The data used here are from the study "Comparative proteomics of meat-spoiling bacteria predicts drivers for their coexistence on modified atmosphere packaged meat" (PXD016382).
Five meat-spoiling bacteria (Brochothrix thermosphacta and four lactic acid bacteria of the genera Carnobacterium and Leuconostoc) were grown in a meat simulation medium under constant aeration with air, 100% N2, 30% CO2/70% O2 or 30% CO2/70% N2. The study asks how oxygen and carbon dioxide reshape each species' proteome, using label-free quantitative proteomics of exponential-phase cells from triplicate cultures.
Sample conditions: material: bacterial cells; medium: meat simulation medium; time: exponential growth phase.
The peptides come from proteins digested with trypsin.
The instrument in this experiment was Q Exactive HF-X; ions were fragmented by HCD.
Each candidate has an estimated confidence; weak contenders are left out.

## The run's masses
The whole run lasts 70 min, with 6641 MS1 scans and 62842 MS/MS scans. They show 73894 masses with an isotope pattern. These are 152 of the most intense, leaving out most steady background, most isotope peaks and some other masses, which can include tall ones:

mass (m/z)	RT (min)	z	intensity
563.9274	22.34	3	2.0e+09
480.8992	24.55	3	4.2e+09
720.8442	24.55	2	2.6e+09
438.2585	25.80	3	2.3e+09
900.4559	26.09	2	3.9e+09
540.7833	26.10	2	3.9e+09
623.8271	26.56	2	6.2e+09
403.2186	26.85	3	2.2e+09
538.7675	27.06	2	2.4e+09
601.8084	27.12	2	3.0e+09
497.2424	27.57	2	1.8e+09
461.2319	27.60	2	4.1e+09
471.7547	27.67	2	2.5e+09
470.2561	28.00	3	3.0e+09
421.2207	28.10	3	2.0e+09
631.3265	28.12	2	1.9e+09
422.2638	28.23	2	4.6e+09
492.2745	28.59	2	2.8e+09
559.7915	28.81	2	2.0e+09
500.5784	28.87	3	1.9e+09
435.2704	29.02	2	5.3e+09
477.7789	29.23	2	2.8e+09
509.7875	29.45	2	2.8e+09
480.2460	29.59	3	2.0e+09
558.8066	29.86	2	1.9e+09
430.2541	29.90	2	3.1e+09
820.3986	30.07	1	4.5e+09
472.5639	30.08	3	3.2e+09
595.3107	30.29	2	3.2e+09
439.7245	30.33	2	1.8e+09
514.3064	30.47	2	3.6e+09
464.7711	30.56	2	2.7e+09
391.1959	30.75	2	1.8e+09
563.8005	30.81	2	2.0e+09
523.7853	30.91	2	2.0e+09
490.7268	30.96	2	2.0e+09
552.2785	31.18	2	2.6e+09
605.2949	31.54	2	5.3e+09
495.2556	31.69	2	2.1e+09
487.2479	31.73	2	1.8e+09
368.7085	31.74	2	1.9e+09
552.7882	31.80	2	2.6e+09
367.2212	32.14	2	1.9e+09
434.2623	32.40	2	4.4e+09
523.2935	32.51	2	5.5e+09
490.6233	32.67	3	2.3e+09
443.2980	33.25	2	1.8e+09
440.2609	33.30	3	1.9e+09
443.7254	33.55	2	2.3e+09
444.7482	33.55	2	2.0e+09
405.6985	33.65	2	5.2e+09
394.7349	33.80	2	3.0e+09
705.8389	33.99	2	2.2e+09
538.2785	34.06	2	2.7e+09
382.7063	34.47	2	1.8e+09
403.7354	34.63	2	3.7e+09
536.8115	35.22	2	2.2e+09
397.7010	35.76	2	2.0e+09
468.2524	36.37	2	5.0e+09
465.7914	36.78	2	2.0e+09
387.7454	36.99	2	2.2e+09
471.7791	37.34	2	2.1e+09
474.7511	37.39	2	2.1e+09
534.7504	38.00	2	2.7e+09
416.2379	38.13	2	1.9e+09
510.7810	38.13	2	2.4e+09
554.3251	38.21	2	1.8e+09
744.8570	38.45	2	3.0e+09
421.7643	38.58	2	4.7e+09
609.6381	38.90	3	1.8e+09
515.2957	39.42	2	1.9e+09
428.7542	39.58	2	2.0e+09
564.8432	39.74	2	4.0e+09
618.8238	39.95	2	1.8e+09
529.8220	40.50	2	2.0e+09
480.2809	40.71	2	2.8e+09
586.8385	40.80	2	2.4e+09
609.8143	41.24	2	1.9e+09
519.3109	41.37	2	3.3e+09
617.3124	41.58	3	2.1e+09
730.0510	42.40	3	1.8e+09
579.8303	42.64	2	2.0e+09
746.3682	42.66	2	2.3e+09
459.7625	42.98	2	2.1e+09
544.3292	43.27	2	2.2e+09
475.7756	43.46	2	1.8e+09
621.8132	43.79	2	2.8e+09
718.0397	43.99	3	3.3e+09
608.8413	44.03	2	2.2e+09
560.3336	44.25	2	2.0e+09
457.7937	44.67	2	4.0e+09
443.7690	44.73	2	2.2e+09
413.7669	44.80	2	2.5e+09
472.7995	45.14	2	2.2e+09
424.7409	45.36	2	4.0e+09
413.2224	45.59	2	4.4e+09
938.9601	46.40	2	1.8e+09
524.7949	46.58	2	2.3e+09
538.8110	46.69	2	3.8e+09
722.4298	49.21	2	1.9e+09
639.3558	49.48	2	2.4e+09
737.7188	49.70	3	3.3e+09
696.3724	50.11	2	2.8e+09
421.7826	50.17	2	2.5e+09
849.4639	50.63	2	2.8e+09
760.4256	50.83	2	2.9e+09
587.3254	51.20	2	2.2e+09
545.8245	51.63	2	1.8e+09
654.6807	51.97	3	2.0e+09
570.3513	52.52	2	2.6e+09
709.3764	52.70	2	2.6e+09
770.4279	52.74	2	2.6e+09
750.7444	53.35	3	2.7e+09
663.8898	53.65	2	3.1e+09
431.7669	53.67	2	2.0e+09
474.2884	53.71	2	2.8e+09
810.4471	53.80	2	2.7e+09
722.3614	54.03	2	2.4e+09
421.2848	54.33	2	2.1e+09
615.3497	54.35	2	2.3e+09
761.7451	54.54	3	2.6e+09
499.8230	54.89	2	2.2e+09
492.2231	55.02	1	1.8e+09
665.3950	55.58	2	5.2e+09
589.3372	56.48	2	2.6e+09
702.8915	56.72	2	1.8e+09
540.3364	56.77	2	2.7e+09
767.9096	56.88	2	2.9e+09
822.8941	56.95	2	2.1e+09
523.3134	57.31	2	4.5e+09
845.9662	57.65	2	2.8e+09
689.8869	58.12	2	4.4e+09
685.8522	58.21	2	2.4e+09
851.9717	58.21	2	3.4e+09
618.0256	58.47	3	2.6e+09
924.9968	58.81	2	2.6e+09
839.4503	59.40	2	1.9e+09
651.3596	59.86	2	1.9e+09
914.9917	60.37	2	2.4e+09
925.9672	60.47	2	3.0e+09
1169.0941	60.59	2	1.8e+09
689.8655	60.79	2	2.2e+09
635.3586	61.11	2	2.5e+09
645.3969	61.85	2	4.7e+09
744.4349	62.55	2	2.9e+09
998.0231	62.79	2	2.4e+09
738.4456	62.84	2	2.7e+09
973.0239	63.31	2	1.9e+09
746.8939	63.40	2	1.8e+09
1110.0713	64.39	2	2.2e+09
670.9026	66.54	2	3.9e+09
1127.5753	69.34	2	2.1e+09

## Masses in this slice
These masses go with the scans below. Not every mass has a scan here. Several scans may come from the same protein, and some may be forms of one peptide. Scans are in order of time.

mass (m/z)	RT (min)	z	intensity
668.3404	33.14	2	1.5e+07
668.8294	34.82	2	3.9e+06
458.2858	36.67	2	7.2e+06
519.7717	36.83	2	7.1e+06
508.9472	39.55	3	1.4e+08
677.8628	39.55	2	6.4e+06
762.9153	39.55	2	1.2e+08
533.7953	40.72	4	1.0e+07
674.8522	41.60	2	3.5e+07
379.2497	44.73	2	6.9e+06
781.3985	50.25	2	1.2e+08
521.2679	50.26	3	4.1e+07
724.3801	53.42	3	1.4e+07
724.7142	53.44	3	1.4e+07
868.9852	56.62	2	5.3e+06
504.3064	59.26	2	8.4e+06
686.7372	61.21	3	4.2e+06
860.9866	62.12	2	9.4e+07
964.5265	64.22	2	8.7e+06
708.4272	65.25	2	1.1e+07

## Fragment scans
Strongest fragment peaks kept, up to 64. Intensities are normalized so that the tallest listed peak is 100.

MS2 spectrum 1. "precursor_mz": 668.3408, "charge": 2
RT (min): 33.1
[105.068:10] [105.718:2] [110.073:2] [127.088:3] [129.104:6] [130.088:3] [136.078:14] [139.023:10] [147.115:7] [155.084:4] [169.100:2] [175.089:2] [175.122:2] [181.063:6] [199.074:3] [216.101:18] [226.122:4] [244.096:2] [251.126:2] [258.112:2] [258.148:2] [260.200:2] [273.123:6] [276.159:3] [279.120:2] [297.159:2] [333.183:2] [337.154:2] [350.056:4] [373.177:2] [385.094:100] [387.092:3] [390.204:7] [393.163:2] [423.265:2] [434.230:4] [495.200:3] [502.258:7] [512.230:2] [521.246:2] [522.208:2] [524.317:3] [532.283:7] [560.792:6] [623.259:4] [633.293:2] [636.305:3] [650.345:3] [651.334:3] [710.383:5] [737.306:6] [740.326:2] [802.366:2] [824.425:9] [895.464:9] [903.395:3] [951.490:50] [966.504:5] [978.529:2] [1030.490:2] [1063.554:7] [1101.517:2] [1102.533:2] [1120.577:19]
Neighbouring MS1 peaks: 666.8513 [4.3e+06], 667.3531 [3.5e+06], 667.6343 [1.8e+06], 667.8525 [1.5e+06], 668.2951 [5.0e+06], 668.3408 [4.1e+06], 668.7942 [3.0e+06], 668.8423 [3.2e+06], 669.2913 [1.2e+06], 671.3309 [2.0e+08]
Fragment annotation:
147.115,y1
260.200,y2
423.265,y3
524.317,y4
710.383,y6
824.425,y7
895.464,y8
966.504,y9
1063.554,y10
532.283,y10^2
1120.577,y11
560.792,y11^2
216.101,b2
273.123,b3
129.104,y1-H2O
130.088,y1-NH3
199.074,b2-NH3
226.122,int(GPA)
297.159,int(GPAA)
136.078,immonium Y
Match: SQGPAANGETYIK (confident, 99%)

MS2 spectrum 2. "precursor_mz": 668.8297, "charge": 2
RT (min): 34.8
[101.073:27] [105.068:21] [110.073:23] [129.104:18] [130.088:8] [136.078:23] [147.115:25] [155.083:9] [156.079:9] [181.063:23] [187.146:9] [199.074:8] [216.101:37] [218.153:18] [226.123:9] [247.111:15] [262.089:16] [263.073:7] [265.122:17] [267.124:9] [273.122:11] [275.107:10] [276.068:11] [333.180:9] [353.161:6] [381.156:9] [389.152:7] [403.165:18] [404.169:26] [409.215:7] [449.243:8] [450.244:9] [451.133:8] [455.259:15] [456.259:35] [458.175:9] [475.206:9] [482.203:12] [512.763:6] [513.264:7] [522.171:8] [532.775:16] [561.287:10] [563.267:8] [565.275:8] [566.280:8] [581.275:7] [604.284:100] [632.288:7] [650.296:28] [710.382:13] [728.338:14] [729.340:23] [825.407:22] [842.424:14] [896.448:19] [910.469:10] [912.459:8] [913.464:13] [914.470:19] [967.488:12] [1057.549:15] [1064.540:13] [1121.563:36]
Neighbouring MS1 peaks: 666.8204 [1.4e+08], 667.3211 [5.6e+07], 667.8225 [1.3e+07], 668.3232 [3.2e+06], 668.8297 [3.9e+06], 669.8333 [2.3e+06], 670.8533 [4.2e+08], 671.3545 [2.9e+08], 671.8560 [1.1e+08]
Compared with scan 1, the neutral mass is about 0.98 Da heavier. The peaks in common include that scan's b2, b3, y1 and y6. Shifted by that mass, divided by the ion's charge: that scan's y7 to 825.407, y8 to 896.448, y9 to 967.488, y10 to 1064.540, y10^2 to 532.775.
Fragment annotation:
147.115,y1
710.382,y6
825.407,y7
896.448,y8
967.488,y9
1064.540,y10
532.775,y10^2
1121.563,y11
561.287,y11^2
216.101,b2
273.122,b3
129.104,y1-H2O
130.088,y1-NH3
199.074,b2-NH3
226.123,int(GPA)
101.073,immonium Q
136.078,immonium Y
Match: SQGPAAN(+0.98)GETYIK (confident, 99%)

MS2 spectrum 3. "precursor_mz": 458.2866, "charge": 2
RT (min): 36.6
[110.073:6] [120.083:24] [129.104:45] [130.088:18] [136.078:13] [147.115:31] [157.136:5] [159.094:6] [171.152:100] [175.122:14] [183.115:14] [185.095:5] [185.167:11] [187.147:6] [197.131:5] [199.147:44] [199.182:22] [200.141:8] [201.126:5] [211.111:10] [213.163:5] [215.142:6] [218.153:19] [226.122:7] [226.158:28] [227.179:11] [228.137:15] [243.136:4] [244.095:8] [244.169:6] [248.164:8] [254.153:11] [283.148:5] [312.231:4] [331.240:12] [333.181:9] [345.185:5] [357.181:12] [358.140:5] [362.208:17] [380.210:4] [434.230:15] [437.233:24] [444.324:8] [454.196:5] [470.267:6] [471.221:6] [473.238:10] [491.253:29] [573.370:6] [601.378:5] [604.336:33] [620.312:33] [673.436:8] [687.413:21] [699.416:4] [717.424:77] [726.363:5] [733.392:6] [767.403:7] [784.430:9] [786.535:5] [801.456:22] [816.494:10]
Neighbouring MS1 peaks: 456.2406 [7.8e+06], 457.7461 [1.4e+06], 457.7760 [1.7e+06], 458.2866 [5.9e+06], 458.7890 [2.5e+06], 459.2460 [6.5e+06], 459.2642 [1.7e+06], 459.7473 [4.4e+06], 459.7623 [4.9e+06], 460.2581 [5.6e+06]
Fragment annotation:
147.115,y1
248.164,y2
362.208,y3
491.253,y4
604.336,y5
717.424,y6
816.494,y7
199.147,b2
312.231,b3
129.104,y1-H2O
130.088,y1-NH3
345.185,y3-NH3
473.238,y4-H2O
699.416,y6-H2O
171.152,a2
185.167,int(VL-CO)
199.182,int(LI-CO)
213.163,int(VL)
215.142,int(IE-CO)
227.179,int(LI)
243.136,int(IE)
244.095,int(EN)
357.181,int(IEN)
470.267,int(LIEN)
Match: VVLIENTK (confident, 99%)

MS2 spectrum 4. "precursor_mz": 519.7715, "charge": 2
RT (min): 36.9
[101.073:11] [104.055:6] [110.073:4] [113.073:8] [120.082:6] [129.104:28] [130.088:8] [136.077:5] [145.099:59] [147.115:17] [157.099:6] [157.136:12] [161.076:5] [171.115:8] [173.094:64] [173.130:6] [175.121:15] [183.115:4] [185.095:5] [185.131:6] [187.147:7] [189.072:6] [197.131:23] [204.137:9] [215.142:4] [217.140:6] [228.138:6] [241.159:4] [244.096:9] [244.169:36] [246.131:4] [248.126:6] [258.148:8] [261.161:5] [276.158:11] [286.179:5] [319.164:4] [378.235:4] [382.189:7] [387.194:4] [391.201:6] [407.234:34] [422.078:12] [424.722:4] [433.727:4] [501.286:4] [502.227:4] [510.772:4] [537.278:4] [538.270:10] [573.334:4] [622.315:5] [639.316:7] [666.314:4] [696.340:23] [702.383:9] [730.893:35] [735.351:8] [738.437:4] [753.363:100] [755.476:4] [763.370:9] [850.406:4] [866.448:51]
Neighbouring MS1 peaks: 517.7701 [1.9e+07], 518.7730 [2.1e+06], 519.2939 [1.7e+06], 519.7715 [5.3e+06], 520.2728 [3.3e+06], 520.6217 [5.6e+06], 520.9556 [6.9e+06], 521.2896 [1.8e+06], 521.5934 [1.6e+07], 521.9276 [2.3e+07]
Fragment annotation:
175.121,y1
391.201,y3
538.270,y4
639.316,y5
696.340,y6
753.363,y7
866.448,y8
433.727,y8^2
173.094,b2
286.179,b3
735.351,y7-H2O
424.722,y8-H2O^2
145.099,a2
157.136,int(AL-CO)
171.115,int(LG)
185.131,int(AL)
228.138,int(LGG)
120.082,immonium F
Match: TALGGTFSER (confident, 99%)

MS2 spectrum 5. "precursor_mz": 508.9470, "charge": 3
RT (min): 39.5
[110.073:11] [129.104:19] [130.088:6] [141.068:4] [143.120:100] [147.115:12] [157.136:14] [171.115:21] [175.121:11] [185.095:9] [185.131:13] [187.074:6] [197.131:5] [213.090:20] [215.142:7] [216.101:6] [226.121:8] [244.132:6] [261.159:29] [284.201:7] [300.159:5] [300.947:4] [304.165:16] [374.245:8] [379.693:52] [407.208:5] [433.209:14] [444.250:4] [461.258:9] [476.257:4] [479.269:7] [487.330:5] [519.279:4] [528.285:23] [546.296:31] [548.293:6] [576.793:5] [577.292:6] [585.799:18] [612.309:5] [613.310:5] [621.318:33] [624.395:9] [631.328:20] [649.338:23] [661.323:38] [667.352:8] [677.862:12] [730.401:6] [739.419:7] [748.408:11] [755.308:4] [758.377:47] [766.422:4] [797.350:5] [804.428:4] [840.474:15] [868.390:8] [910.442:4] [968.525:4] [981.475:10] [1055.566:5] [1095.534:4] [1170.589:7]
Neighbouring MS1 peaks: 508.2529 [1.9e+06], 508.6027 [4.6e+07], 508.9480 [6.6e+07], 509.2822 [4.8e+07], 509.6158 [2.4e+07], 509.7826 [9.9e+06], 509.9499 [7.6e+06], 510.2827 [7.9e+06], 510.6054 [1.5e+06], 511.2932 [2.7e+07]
Fragment annotation:
147.115,y1
261.159,y2
374.245,y3
487.330,y4
624.395,y5
739.419,y6
840.474,y7
968.525,y8
1055.566,y9
528.285,y9^2
1170.589,y10
585.799,y10^2
621.318,y11^2
677.862,y12^2
171.115,b2
284.201,b3
129.104,y1-H2O
130.088,y1-NH3
244.132,y2-NH3
476.257,y8-NH3^2
519.279,y9-H2O^2
576.793,y10-H2O^2
612.309,y11-H2O^2
667.352,b7-H2O
143.120,a2
157.136,int(IA-CO)
185.131,int(IA)
187.074,int(AD)
216.101,int(SQ)
300.159,int(IAD)
110.073,immonium H
577.292,y10-H2O^2 isotope
Match: GIIADSQTDHLINK (confident, 99%)
Further peaks fit a co-eluting peptide: ELVHSTVPDIEER/3 at m/z 508.60, with y1 175.121, y2 304.165, y3 433.209, b4 479.269, y4 546.296, y5 661.323, y6 758.377, b7 766.422

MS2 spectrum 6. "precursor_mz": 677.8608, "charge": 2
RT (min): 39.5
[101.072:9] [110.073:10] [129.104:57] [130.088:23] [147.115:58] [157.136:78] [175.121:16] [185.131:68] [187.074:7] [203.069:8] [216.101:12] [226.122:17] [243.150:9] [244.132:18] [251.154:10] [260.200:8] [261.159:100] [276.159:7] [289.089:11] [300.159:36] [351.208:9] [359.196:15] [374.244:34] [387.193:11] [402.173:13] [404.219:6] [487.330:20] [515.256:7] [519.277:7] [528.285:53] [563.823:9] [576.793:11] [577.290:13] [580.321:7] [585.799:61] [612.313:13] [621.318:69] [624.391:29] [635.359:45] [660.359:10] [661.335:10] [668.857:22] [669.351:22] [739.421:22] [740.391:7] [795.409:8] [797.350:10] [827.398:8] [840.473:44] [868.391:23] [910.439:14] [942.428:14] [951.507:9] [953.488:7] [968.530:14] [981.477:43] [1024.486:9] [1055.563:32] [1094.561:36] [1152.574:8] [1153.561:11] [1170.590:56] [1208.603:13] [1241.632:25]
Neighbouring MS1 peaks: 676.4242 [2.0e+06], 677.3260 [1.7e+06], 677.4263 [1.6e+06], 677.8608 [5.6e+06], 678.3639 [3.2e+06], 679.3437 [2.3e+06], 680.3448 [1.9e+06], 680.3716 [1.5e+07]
Against scan 5, this peptide measures about 170.11 Da lighter. The two peak together, so the shorter may have broken off the longer in the ion source. Shared peaks include that scan's y6, y7, y8, y9, y9^2, y10, y10^2 and y11^2.
Fragment annotation:
147.115,y1
261.159,y2
374.244,y3
487.330,y4
624.391,y5
739.421,y6
840.473,y7
968.530,y8
1055.563,y9
528.285,y9^2
1170.590,y10
585.799,y10^2
1241.632,y11
621.318,y11^2
185.131,b2
300.159,b3
387.193,b4
515.256,b5
868.391,b8
981.477,b9
1094.561,b10
1208.603,b11
129.104,y1-H2O
130.088,y1-NH3
243.150,y2-H2O
244.132,y2-NH3
951.507,y8-NH3
519.277,y9-H2O^2
1152.574,y10-H2O
1153.561,y10-NH3
576.793,y10-H2O^2
577.290,y10-NH3^2
612.313,y11-H2O^2
157.136,a2
359.196,a4
668.857,prec-H2O^2
669.351,prec-NH3^2
187.074,int(AD)
203.069,int(DS)
216.101,int(SQ)
251.154,int(HL)
101.072,immonium Q
110.073,immonium H
Match: IADSQTDHLINK (confident, 99%)

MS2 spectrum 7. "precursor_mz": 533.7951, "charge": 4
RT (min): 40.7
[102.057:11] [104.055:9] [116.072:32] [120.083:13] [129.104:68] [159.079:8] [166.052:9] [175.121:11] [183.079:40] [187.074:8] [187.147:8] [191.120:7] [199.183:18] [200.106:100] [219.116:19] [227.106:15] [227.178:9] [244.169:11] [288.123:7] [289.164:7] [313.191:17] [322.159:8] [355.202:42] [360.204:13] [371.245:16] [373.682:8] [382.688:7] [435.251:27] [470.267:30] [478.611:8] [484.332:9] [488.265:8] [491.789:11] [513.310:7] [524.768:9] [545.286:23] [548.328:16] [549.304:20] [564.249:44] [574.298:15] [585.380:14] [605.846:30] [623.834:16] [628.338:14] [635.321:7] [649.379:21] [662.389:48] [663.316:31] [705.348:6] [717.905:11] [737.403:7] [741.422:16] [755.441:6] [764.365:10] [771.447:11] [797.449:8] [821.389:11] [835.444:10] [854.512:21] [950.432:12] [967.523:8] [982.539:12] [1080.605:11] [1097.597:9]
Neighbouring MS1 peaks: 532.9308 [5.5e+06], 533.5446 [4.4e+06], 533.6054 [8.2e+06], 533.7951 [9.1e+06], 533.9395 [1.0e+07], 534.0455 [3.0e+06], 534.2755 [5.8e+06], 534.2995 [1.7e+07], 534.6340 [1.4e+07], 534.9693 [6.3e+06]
Fragment annotation: -
Match: no peptide assigned

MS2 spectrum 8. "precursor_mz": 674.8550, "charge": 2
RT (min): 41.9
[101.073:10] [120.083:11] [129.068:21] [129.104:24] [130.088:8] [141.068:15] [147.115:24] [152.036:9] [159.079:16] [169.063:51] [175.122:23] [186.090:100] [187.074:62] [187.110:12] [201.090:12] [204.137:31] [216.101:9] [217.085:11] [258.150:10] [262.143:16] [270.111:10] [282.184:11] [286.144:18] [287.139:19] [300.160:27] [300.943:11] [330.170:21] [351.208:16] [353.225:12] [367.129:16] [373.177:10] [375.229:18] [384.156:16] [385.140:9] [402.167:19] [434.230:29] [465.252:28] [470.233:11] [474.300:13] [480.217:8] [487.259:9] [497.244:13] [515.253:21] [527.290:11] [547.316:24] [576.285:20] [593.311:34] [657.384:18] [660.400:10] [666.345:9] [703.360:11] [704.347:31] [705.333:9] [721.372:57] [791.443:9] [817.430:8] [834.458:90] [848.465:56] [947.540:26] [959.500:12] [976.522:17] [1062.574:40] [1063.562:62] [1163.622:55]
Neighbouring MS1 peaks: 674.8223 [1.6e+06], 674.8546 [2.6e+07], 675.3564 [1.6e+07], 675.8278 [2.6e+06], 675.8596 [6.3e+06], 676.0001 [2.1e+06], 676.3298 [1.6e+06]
Fragment annotation:
147.115,y1
204.137,y2
351.208,y3
465.252,y4
593.311,y5
721.372,y6
834.458,y7
947.540,y8
1062.574,y9
1163.622,y10
186.090,b2
287.139,b3
402.167,b4
515.253,b5
129.104,y1-H2O
130.088,y1-NH3
187.110,y2-NH3
576.285,y5-NH3
704.347,y6-NH3
817.430,y7-NH3
169.063,b2-NH3
270.111,b3-NH3
384.156,b4-H2O
385.140,b4-NH3
497.244,b5-H2O
487.259,a5
666.345,prec-NH3^2
217.085,int(TD)
330.170,int(TDI)
101.073,immonium Q
120.083,immonium F
Match: GQTDIIQQNFGK (confident, 99%)

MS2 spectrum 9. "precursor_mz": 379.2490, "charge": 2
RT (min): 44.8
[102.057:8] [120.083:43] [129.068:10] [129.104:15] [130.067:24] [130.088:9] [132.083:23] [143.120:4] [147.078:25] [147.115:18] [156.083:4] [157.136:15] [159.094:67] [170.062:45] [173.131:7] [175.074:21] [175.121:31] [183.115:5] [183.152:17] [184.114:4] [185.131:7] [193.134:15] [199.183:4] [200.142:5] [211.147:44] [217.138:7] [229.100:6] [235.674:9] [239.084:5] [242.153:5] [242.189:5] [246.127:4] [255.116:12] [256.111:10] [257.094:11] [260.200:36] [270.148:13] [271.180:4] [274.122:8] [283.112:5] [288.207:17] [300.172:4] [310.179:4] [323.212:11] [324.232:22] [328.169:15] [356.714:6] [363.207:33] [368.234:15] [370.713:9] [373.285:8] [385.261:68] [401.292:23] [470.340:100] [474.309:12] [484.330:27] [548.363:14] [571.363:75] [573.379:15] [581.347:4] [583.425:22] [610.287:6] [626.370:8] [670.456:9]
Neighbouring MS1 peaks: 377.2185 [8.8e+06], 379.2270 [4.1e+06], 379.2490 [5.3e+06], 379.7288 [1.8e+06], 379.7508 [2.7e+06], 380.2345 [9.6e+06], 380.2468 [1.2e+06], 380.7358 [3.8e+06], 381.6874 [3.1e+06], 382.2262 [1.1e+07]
Fragment annotation:
147.115,y1
260.200,y2
373.285,y3
470.340,y4
235.674,y4^2
583.425,y5
670.456,y6
175.074,b2
129.104,y1-H2O
130.088,y1-NH3
242.189,y2-H2O
270.148,b3-H2O
147.078,a2
324.232,int(IPL)
Match: SSIPLLK (likely, 75%); or SSIPLIK (unlikely, 20%)

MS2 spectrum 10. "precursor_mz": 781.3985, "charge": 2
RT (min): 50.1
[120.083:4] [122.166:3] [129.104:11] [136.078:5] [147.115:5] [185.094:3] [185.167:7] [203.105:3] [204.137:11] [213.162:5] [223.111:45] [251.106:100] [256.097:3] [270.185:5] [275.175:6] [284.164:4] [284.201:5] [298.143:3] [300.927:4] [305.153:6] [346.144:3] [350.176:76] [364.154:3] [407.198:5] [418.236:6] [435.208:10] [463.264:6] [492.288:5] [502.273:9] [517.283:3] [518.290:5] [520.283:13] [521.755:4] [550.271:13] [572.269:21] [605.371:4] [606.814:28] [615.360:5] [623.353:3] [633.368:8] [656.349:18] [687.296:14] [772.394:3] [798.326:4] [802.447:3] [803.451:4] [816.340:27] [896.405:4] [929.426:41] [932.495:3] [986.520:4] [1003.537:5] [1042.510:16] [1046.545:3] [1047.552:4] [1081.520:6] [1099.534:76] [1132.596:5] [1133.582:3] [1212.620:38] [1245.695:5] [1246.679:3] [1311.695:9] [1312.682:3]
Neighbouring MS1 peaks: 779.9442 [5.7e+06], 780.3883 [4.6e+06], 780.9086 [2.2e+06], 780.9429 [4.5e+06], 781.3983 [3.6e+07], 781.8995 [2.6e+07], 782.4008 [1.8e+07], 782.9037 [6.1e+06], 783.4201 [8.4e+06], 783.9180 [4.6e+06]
Fragment annotation:
147.115,y1
204.137,y2
275.175,y3
435.208,y4
572.269,y5
687.296,y6
816.340,y7
929.426,y8
1042.510,y9
521.755,y9^2
1099.534,y10
550.271,y10^2
1212.620,y11
606.814,y11^2
1311.695,y12
656.349,y12^2
251.106,b2
350.176,b3
463.264,b4
520.283,b5
633.368,b6
129.104,y1-H2O
798.326,y7-H2O
1081.520,y10-H2O
502.273,b5-H2O
615.360,b6-H2O
223.111,a2
492.288,a5
605.371,a6
772.394,prec-H2O^2
185.167,int(VL-CO)
213.162,int(VL)
270.185,int(VLG)
284.201,int(LGL)
136.078,immonium Y
Match: SYVLGLLEDHC(+57.02)AGK (confident, 99%)

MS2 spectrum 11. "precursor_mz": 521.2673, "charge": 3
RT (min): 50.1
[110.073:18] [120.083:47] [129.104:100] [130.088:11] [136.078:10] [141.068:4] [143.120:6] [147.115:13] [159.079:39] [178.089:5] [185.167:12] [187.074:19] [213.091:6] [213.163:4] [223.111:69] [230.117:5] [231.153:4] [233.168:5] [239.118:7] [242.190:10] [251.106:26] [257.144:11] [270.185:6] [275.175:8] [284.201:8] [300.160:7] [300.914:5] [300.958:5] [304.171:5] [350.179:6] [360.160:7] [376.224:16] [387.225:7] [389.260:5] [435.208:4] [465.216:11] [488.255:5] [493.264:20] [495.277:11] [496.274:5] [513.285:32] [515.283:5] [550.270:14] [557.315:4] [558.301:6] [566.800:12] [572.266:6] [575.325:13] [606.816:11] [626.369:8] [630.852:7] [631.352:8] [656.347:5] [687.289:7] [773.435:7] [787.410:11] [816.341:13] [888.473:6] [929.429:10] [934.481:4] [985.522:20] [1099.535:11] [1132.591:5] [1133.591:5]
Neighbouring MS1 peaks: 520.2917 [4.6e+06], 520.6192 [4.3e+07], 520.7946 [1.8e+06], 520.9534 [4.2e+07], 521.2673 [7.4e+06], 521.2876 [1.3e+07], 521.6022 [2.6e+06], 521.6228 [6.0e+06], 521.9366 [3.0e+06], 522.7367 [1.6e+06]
The same neutral mass as scan 10, at another charge and at about the same time. The peaks in common include that scan's y5, y6, y7, y8, y10, y10^2, y11^2 and y12^2.
Fragment annotation:
147.115,y1
275.175,y3
435.208,y4
572.266,y5
687.289,y6
816.341,y7
929.429,y8
465.216,y8^2
1099.535,y10
550.270,y10^2
606.816,y11^2
656.347,y12^2
251.106,b2
350.179,b3
129.104,y1-H2O
130.088,y1-NH3
223.111,a2
270.185,int(VLG)
284.201,int(LGL)
110.073,immonium H
136.078,immonium Y
Match: SYVLGLLEDHC(+57.02)AGK (confident, 99%)

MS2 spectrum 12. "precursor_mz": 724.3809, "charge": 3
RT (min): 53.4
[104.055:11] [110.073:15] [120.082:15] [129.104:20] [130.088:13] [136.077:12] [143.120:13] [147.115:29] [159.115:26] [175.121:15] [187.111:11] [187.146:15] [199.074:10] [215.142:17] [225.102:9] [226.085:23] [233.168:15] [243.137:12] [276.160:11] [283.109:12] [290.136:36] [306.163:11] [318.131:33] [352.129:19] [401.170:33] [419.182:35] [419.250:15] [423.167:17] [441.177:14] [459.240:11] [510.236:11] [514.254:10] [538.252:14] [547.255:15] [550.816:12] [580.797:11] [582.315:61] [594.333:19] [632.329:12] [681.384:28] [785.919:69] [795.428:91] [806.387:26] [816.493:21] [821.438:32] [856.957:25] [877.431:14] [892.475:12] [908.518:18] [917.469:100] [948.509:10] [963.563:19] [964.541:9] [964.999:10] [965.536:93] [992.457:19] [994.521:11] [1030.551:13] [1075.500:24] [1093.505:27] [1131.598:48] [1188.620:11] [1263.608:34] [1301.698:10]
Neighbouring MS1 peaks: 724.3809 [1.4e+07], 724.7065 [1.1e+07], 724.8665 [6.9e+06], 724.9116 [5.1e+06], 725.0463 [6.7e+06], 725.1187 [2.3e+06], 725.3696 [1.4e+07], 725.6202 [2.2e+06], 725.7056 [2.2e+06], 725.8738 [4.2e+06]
Fragment annotation:
175.121,y1
306.163,y2
419.250,y3
582.315,y4
681.384,y5
795.428,y6
908.518,y7
965.536,y8
187.111,b2
510.236,b5
806.387,b8
877.431,b9
992.457,b10
1093.505,b11
547.255,b11^2
1263.608,b13
948.509,y8-NH3
1075.500,b11-H2O
538.252,b11-H2O^2
159.115,a2
187.146,int(TL-CO)
215.142,int(TL)
104.055,immonium M
110.073,immonium H
136.077,immonium Y
Match: SVGEHPQAADTLGINVYLMR (confident, 99%)

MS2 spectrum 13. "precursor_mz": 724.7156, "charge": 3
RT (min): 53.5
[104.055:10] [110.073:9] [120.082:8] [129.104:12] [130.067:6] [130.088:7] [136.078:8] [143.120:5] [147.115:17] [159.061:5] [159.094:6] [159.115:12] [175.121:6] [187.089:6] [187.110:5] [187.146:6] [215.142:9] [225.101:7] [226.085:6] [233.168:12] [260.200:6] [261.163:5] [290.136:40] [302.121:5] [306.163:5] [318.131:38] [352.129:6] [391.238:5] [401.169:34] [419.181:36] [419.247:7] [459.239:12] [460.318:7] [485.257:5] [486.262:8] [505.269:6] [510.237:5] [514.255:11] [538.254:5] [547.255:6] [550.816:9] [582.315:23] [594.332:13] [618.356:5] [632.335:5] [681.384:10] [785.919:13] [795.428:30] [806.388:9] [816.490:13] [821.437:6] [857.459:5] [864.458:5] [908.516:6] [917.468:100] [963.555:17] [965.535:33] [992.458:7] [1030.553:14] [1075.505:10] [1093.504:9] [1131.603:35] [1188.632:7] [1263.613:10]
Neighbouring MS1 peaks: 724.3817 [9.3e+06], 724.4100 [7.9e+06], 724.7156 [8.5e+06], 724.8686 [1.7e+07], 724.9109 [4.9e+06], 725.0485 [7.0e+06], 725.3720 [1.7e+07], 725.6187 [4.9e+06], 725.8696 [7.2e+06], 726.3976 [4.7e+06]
Fragment annotation:
175.121,y1
306.163,y2
419.247,y3
582.315,y4
681.384,y5
795.428,y6
908.516,y7
965.535,y8
187.110,b2
510.237,b5
806.388,b8
992.458,b10
1093.504,b11
547.255,b11^2
1263.613,b13
538.254,b11-H2O^2
159.115,a2
104.055,immonium M
110.073,immonium H
136.078,immonium Y
Match: SVGEHPQAADTLGINVYLMR with an M+1 precursor (confident, 99%)

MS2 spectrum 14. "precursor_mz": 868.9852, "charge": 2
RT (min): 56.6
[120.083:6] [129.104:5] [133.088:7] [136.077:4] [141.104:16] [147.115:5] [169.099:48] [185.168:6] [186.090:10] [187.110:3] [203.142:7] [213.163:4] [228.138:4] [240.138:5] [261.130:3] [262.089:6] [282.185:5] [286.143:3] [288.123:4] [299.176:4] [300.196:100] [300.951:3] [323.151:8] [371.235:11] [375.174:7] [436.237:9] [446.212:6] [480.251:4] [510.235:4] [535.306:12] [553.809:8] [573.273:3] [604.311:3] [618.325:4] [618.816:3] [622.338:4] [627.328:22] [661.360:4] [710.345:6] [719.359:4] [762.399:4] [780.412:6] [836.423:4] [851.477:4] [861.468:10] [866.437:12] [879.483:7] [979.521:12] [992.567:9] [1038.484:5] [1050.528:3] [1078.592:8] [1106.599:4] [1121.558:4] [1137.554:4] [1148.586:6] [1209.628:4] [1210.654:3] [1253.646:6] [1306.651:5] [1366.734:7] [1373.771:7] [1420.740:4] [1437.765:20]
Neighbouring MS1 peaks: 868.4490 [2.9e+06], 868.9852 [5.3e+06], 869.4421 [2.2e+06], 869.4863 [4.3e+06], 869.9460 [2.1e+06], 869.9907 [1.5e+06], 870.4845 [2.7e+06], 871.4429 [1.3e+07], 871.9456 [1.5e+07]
Fragment annotation:
203.142,y2
300.196,y3
371.235,y4
186.090,b2
323.151,b3
436.237,b4
535.306,b5
622.338,b6
780.412,b8
879.483,b9
992.567,b10
553.809,b11^2
1253.646,b12
627.328,b12^2
1366.734,b13
1437.765,b14
282.185,y3-H2O
762.399,b8-H2O
861.468,b9-H2O
618.325,b12-H2O^2
618.816,b12-NH3^2
1373.771,b14-CH4SO
1420.740,b14-NH3
141.104,int(AP-CO)
169.099,int(AP)
185.168,int(IV-CO)
187.110,int(VS)
213.163,int(IV)
228.138,int(IN)
240.138,int(APA)
261.130,int(M(+15.99)L)
262.089,int(NM(+15.99))
375.174,int(INM(+15.99))
446.212,int(NM(+15.99)LA)
Match: ANHIVSGTVINM(+15.99)LAPAL (confident, 99%)

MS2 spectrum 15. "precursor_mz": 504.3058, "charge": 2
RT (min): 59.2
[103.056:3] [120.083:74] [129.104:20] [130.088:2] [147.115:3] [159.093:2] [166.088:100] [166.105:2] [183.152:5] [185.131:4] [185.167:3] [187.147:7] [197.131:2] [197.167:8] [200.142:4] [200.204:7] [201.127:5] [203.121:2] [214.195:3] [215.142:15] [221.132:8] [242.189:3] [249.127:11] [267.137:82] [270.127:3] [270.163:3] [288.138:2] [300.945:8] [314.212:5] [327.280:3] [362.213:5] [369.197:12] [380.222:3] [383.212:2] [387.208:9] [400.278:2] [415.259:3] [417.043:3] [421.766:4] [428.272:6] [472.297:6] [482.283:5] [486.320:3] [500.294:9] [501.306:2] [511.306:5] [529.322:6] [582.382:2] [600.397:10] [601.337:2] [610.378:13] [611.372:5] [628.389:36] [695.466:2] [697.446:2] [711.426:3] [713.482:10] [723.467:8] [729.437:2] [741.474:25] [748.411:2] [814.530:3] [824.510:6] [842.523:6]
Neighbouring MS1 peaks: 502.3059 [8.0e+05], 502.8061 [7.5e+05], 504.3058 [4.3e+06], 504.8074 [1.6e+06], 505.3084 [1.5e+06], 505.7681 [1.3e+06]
Fragment annotation:
166.088,y1
267.137,y2
380.222,y3
242.189,b2
428.272,b3
529.322,b4
628.389,b5
741.474,b6
842.523,b7
421.766,b7^2
249.127,y2-H2O
362.213,y3-H2O
748.411,y6-H2O
511.306,b4-H2O
610.378,b5-H2O
723.467,b6-H2O
824.510,b7-H2O
214.195,a2
400.278,a3
600.397,a5
713.482,a6
814.530,a7
187.147,int(IT-CO)
197.131,int(IT-H2O)
201.127,int(TV)
215.142,int(IT)
270.127,int(WT-H2O)
288.138,int(WT)
314.212,int(TVI)
369.197,int(WTV-H2O)
387.208,int(WTV)
415.259,int(TVIT)
500.294,int(IWTV)
120.083,immonium F
159.093,immonium W
Match: KIWTVITF (likely, 70%); or KIWTVLTF (unlikely, 30%)

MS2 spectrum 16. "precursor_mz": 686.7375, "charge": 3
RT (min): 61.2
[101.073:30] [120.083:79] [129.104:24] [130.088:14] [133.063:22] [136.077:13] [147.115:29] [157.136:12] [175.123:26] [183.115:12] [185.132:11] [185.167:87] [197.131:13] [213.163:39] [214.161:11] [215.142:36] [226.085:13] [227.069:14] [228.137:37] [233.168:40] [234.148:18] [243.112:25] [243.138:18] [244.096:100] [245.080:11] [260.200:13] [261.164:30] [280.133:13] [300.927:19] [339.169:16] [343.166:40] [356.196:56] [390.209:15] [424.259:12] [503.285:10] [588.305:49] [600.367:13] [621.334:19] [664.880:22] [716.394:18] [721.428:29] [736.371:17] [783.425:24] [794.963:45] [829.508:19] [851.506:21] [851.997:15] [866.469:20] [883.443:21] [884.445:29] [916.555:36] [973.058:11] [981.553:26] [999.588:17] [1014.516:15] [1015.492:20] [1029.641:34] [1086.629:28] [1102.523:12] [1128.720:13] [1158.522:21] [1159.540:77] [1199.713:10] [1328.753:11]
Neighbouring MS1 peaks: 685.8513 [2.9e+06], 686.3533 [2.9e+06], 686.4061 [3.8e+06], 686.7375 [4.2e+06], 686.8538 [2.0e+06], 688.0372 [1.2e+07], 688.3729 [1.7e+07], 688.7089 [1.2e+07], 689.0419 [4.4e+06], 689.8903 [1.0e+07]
Fragment annotation:
147.115,y1
234.148,y2
588.305,y5
716.394,y6
999.588,y9
1086.629,y10
1199.713,y11
600.367,y11^2
1328.753,y12
664.880,y12^2
721.428,y13^2
794.963,y14^2
851.506,y15^2
228.137,b2
356.196,b3
129.104,y1-H2O
130.088,y1-NH3
339.169,b3-NH3
390.209,int(FIE)
101.073,immonium Q
120.083,immonium F
Match: INQLFIELSGIIKPQESK with an M+1 precursor (confident, 99%)

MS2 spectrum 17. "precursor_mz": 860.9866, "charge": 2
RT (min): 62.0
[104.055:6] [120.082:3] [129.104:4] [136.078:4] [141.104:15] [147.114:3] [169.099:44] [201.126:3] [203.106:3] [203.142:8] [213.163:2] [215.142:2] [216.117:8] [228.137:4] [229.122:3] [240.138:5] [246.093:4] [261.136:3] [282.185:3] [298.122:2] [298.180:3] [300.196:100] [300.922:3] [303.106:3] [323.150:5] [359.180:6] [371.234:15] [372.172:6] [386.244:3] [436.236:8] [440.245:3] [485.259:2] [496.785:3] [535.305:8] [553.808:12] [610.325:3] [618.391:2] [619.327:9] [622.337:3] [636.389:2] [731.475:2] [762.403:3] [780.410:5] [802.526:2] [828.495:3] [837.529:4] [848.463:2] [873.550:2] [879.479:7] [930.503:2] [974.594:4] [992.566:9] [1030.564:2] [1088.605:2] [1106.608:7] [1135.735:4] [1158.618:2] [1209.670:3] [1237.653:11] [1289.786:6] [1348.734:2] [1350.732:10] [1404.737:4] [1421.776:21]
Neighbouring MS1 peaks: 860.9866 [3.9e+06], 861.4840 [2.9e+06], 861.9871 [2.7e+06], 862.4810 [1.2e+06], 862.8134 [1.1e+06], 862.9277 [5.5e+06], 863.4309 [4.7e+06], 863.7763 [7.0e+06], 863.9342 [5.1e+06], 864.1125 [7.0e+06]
Compared with scan 14, this peptide measures about 16.00 Da lighter. The peaks in common include that scan's b6, b8, b9, b10, b11^2, y2, y3 and y4. Moved by the same mass, divided by the ion's charge: scan 14's b12 to 1237.653, b12^2 to 619.327, b13 to 1350.732, b14 to 1421.776.
Fragment annotation:
203.142,y2
300.196,y3
371.234,y4
323.150,b3
436.236,b4
535.305,b5
622.337,b6
780.410,b8
879.479,b9
440.245,b9^2
992.566,b10
496.785,b10^2
1106.608,b11
553.808,b11^2
1237.653,b12
619.327,b12^2
1350.732,b13
1421.776,b14
282.185,y3-H2O
762.403,b8-H2O
1088.605,b11-H2O
610.325,b12-H2O^2
1404.737,b14-NH3
141.104,int(AP-CO)
169.099,int(AP)
201.126,int(TV)
213.163,int(IV)
228.137,int(IN)
240.138,int(APA)
246.093,int(NM)
359.180,int(INM)
104.055,immonium M
Match: ANHIVSGTVINMLAPAL (confident, 99%)

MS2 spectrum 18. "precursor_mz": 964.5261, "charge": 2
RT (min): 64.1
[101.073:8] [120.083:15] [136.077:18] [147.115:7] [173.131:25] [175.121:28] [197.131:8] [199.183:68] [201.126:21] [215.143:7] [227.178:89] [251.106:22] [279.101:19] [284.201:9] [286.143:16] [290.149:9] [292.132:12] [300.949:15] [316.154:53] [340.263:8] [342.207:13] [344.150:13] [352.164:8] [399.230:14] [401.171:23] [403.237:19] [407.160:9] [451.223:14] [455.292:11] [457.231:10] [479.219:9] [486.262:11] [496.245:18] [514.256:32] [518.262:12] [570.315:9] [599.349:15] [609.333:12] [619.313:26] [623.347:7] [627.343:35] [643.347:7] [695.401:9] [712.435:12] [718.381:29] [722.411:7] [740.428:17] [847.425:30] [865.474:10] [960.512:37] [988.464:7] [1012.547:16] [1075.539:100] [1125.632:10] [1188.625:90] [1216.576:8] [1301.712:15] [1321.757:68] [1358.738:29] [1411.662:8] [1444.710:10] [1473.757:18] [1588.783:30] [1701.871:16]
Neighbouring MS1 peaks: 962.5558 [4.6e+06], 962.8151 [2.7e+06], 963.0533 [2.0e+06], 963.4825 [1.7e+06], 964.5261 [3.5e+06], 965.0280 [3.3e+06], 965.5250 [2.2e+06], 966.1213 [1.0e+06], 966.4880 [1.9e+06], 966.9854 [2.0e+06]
Fragment annotation:
147.115,y1
623.347,y5
865.474,y7
1012.547,y8
1125.632,y9
1321.757,y11
201.126,b2
316.154,b3
479.219,b4
173.131,a2
451.223,a4
101.073,immonium Q
120.083,immonium F
136.077,immonium Y
Match: SIDYQPVIFEIDYVVK (probable, 90%)

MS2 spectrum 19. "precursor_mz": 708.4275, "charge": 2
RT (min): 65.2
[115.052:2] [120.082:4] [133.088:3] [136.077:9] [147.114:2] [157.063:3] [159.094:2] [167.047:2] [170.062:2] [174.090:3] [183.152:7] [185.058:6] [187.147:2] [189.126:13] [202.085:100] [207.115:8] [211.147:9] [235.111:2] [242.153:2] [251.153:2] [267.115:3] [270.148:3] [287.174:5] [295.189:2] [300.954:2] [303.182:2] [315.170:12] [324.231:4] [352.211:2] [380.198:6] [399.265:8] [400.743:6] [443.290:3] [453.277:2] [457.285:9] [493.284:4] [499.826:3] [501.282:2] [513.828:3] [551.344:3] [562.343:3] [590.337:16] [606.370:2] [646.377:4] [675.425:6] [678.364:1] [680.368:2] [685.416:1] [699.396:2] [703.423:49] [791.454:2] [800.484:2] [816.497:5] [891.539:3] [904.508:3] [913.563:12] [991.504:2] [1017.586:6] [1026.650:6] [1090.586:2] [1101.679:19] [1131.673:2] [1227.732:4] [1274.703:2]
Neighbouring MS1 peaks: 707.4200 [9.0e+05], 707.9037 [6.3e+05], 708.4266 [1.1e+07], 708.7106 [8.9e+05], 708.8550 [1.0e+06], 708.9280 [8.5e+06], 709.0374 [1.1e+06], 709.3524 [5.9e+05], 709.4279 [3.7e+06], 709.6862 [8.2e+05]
Fragment annotation:
189.126,y2
399.265,y4
891.539,y8
1101.679,y10
551.344,y10^2
202.085,b2
315.170,b3
1017.586,b9
1227.732,b11
185.058,b2-NH3
174.090,a2
287.174,a3
183.152,int(IP-CO)
211.147,int(IP)
251.153,int(HI)
267.115,int(EH)
324.231,int(IPL)
380.198,int(LEH)
453.277,int(PLLE)
493.284,int(LLEH)
590.337,int(PLLEH)
703.423,int(PLLEHI)
Match: SNIPLLEHIPILG (possible, 60%); or something unlisted (possible, 40%)

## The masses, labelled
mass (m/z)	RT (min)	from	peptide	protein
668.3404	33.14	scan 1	SQGPAANGETYIK	a variant or close relative of ABC transporter permease (A0AAW9JXE8)
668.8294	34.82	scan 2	SQGPAAN(+0.98)GETYIK	a variant or close relative of ABC transporter permease (A0AAW9JXE8)
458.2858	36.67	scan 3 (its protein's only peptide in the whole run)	VVLIENTK	MarR family transcriptional regulator (A0AAW9JNG9) (rests on one peptide)
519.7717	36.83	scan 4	TALGGTFSER	ABC transporter permease (A0AAW9JXE8)
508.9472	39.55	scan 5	GIIADSQTDHLINK	asnB
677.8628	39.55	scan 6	IADSQTDHLINK	asnB
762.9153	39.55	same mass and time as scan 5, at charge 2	GIIADSQTDHLINK	asnB
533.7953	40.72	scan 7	unknown	-
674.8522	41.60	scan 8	GQTDIIQQNFGK	ABC transporter permease (A0AAW9JXE8)
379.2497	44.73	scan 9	SSIPLLK (I or L uncertain)	ABC transporter permease (A0AAW9JXE8)
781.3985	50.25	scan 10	SYVLGLLEDHC(+57.02)AGK	asnB
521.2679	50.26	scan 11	SYVLGLLEDHC(+57.02)AGK	asnB
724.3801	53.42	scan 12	SVGEHPQAADTLGINVYLMR	ABC transporter permease (A0AAW9JXE8)
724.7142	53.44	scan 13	SVGEHPQAADTLGINVYLMR with an M+1 precursor	ABC transporter permease (A0AAW9JXE8)
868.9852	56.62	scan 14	ANHIVSGTVINM(+15.99)LAPAL	ABC transporter permease (A0AAW9JXE8)
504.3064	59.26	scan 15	KIWTVITF (I or L uncertain)	asnB
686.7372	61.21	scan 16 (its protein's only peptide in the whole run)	INQLFIELSGIIKPQESK with an M+1 precursor	MarR family transcriptional regulator (A0AAW9JNG9) (rests on one peptide)
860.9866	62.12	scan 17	ANHIVSGTVINMLAPAL	ABC transporter permease (A0AAW9JXE8)
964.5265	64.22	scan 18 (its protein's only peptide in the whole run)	SIDYQPVIFEIDYVVK	GntR family transcriptional regulator (A0AAW9JZY2) (rests on one peptide)
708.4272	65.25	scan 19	SNIPLLEHIPILG (uncertain)	a variant or close relative of ABC transporter permease (A0AAW9JXE8), if the peptide is right

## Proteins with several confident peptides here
- Scans 1, 2, 4, 8, 9, 12, 13, 14 and 17: 6 peptides of ABC transporter permease (RAK27_06510, A0AAW9JXE8) or of its close relatives. Scan 19 may belong here too.
- Scans 3 and 16: 2 peptides of MarR family transcriptional regulator (RAK27_04875, A0AAW9JNG9). These scans cover residues 92-99 and 127-144 of its 148 residues.
- Scans 5, 6, 10, 11 and 15: 4 peptides of asparagine synthase (glutamine-hydrolyzing) (asnB, A0AAW9JPU1). These scans cover residues 566-593 and 599-606 of its 631 residues.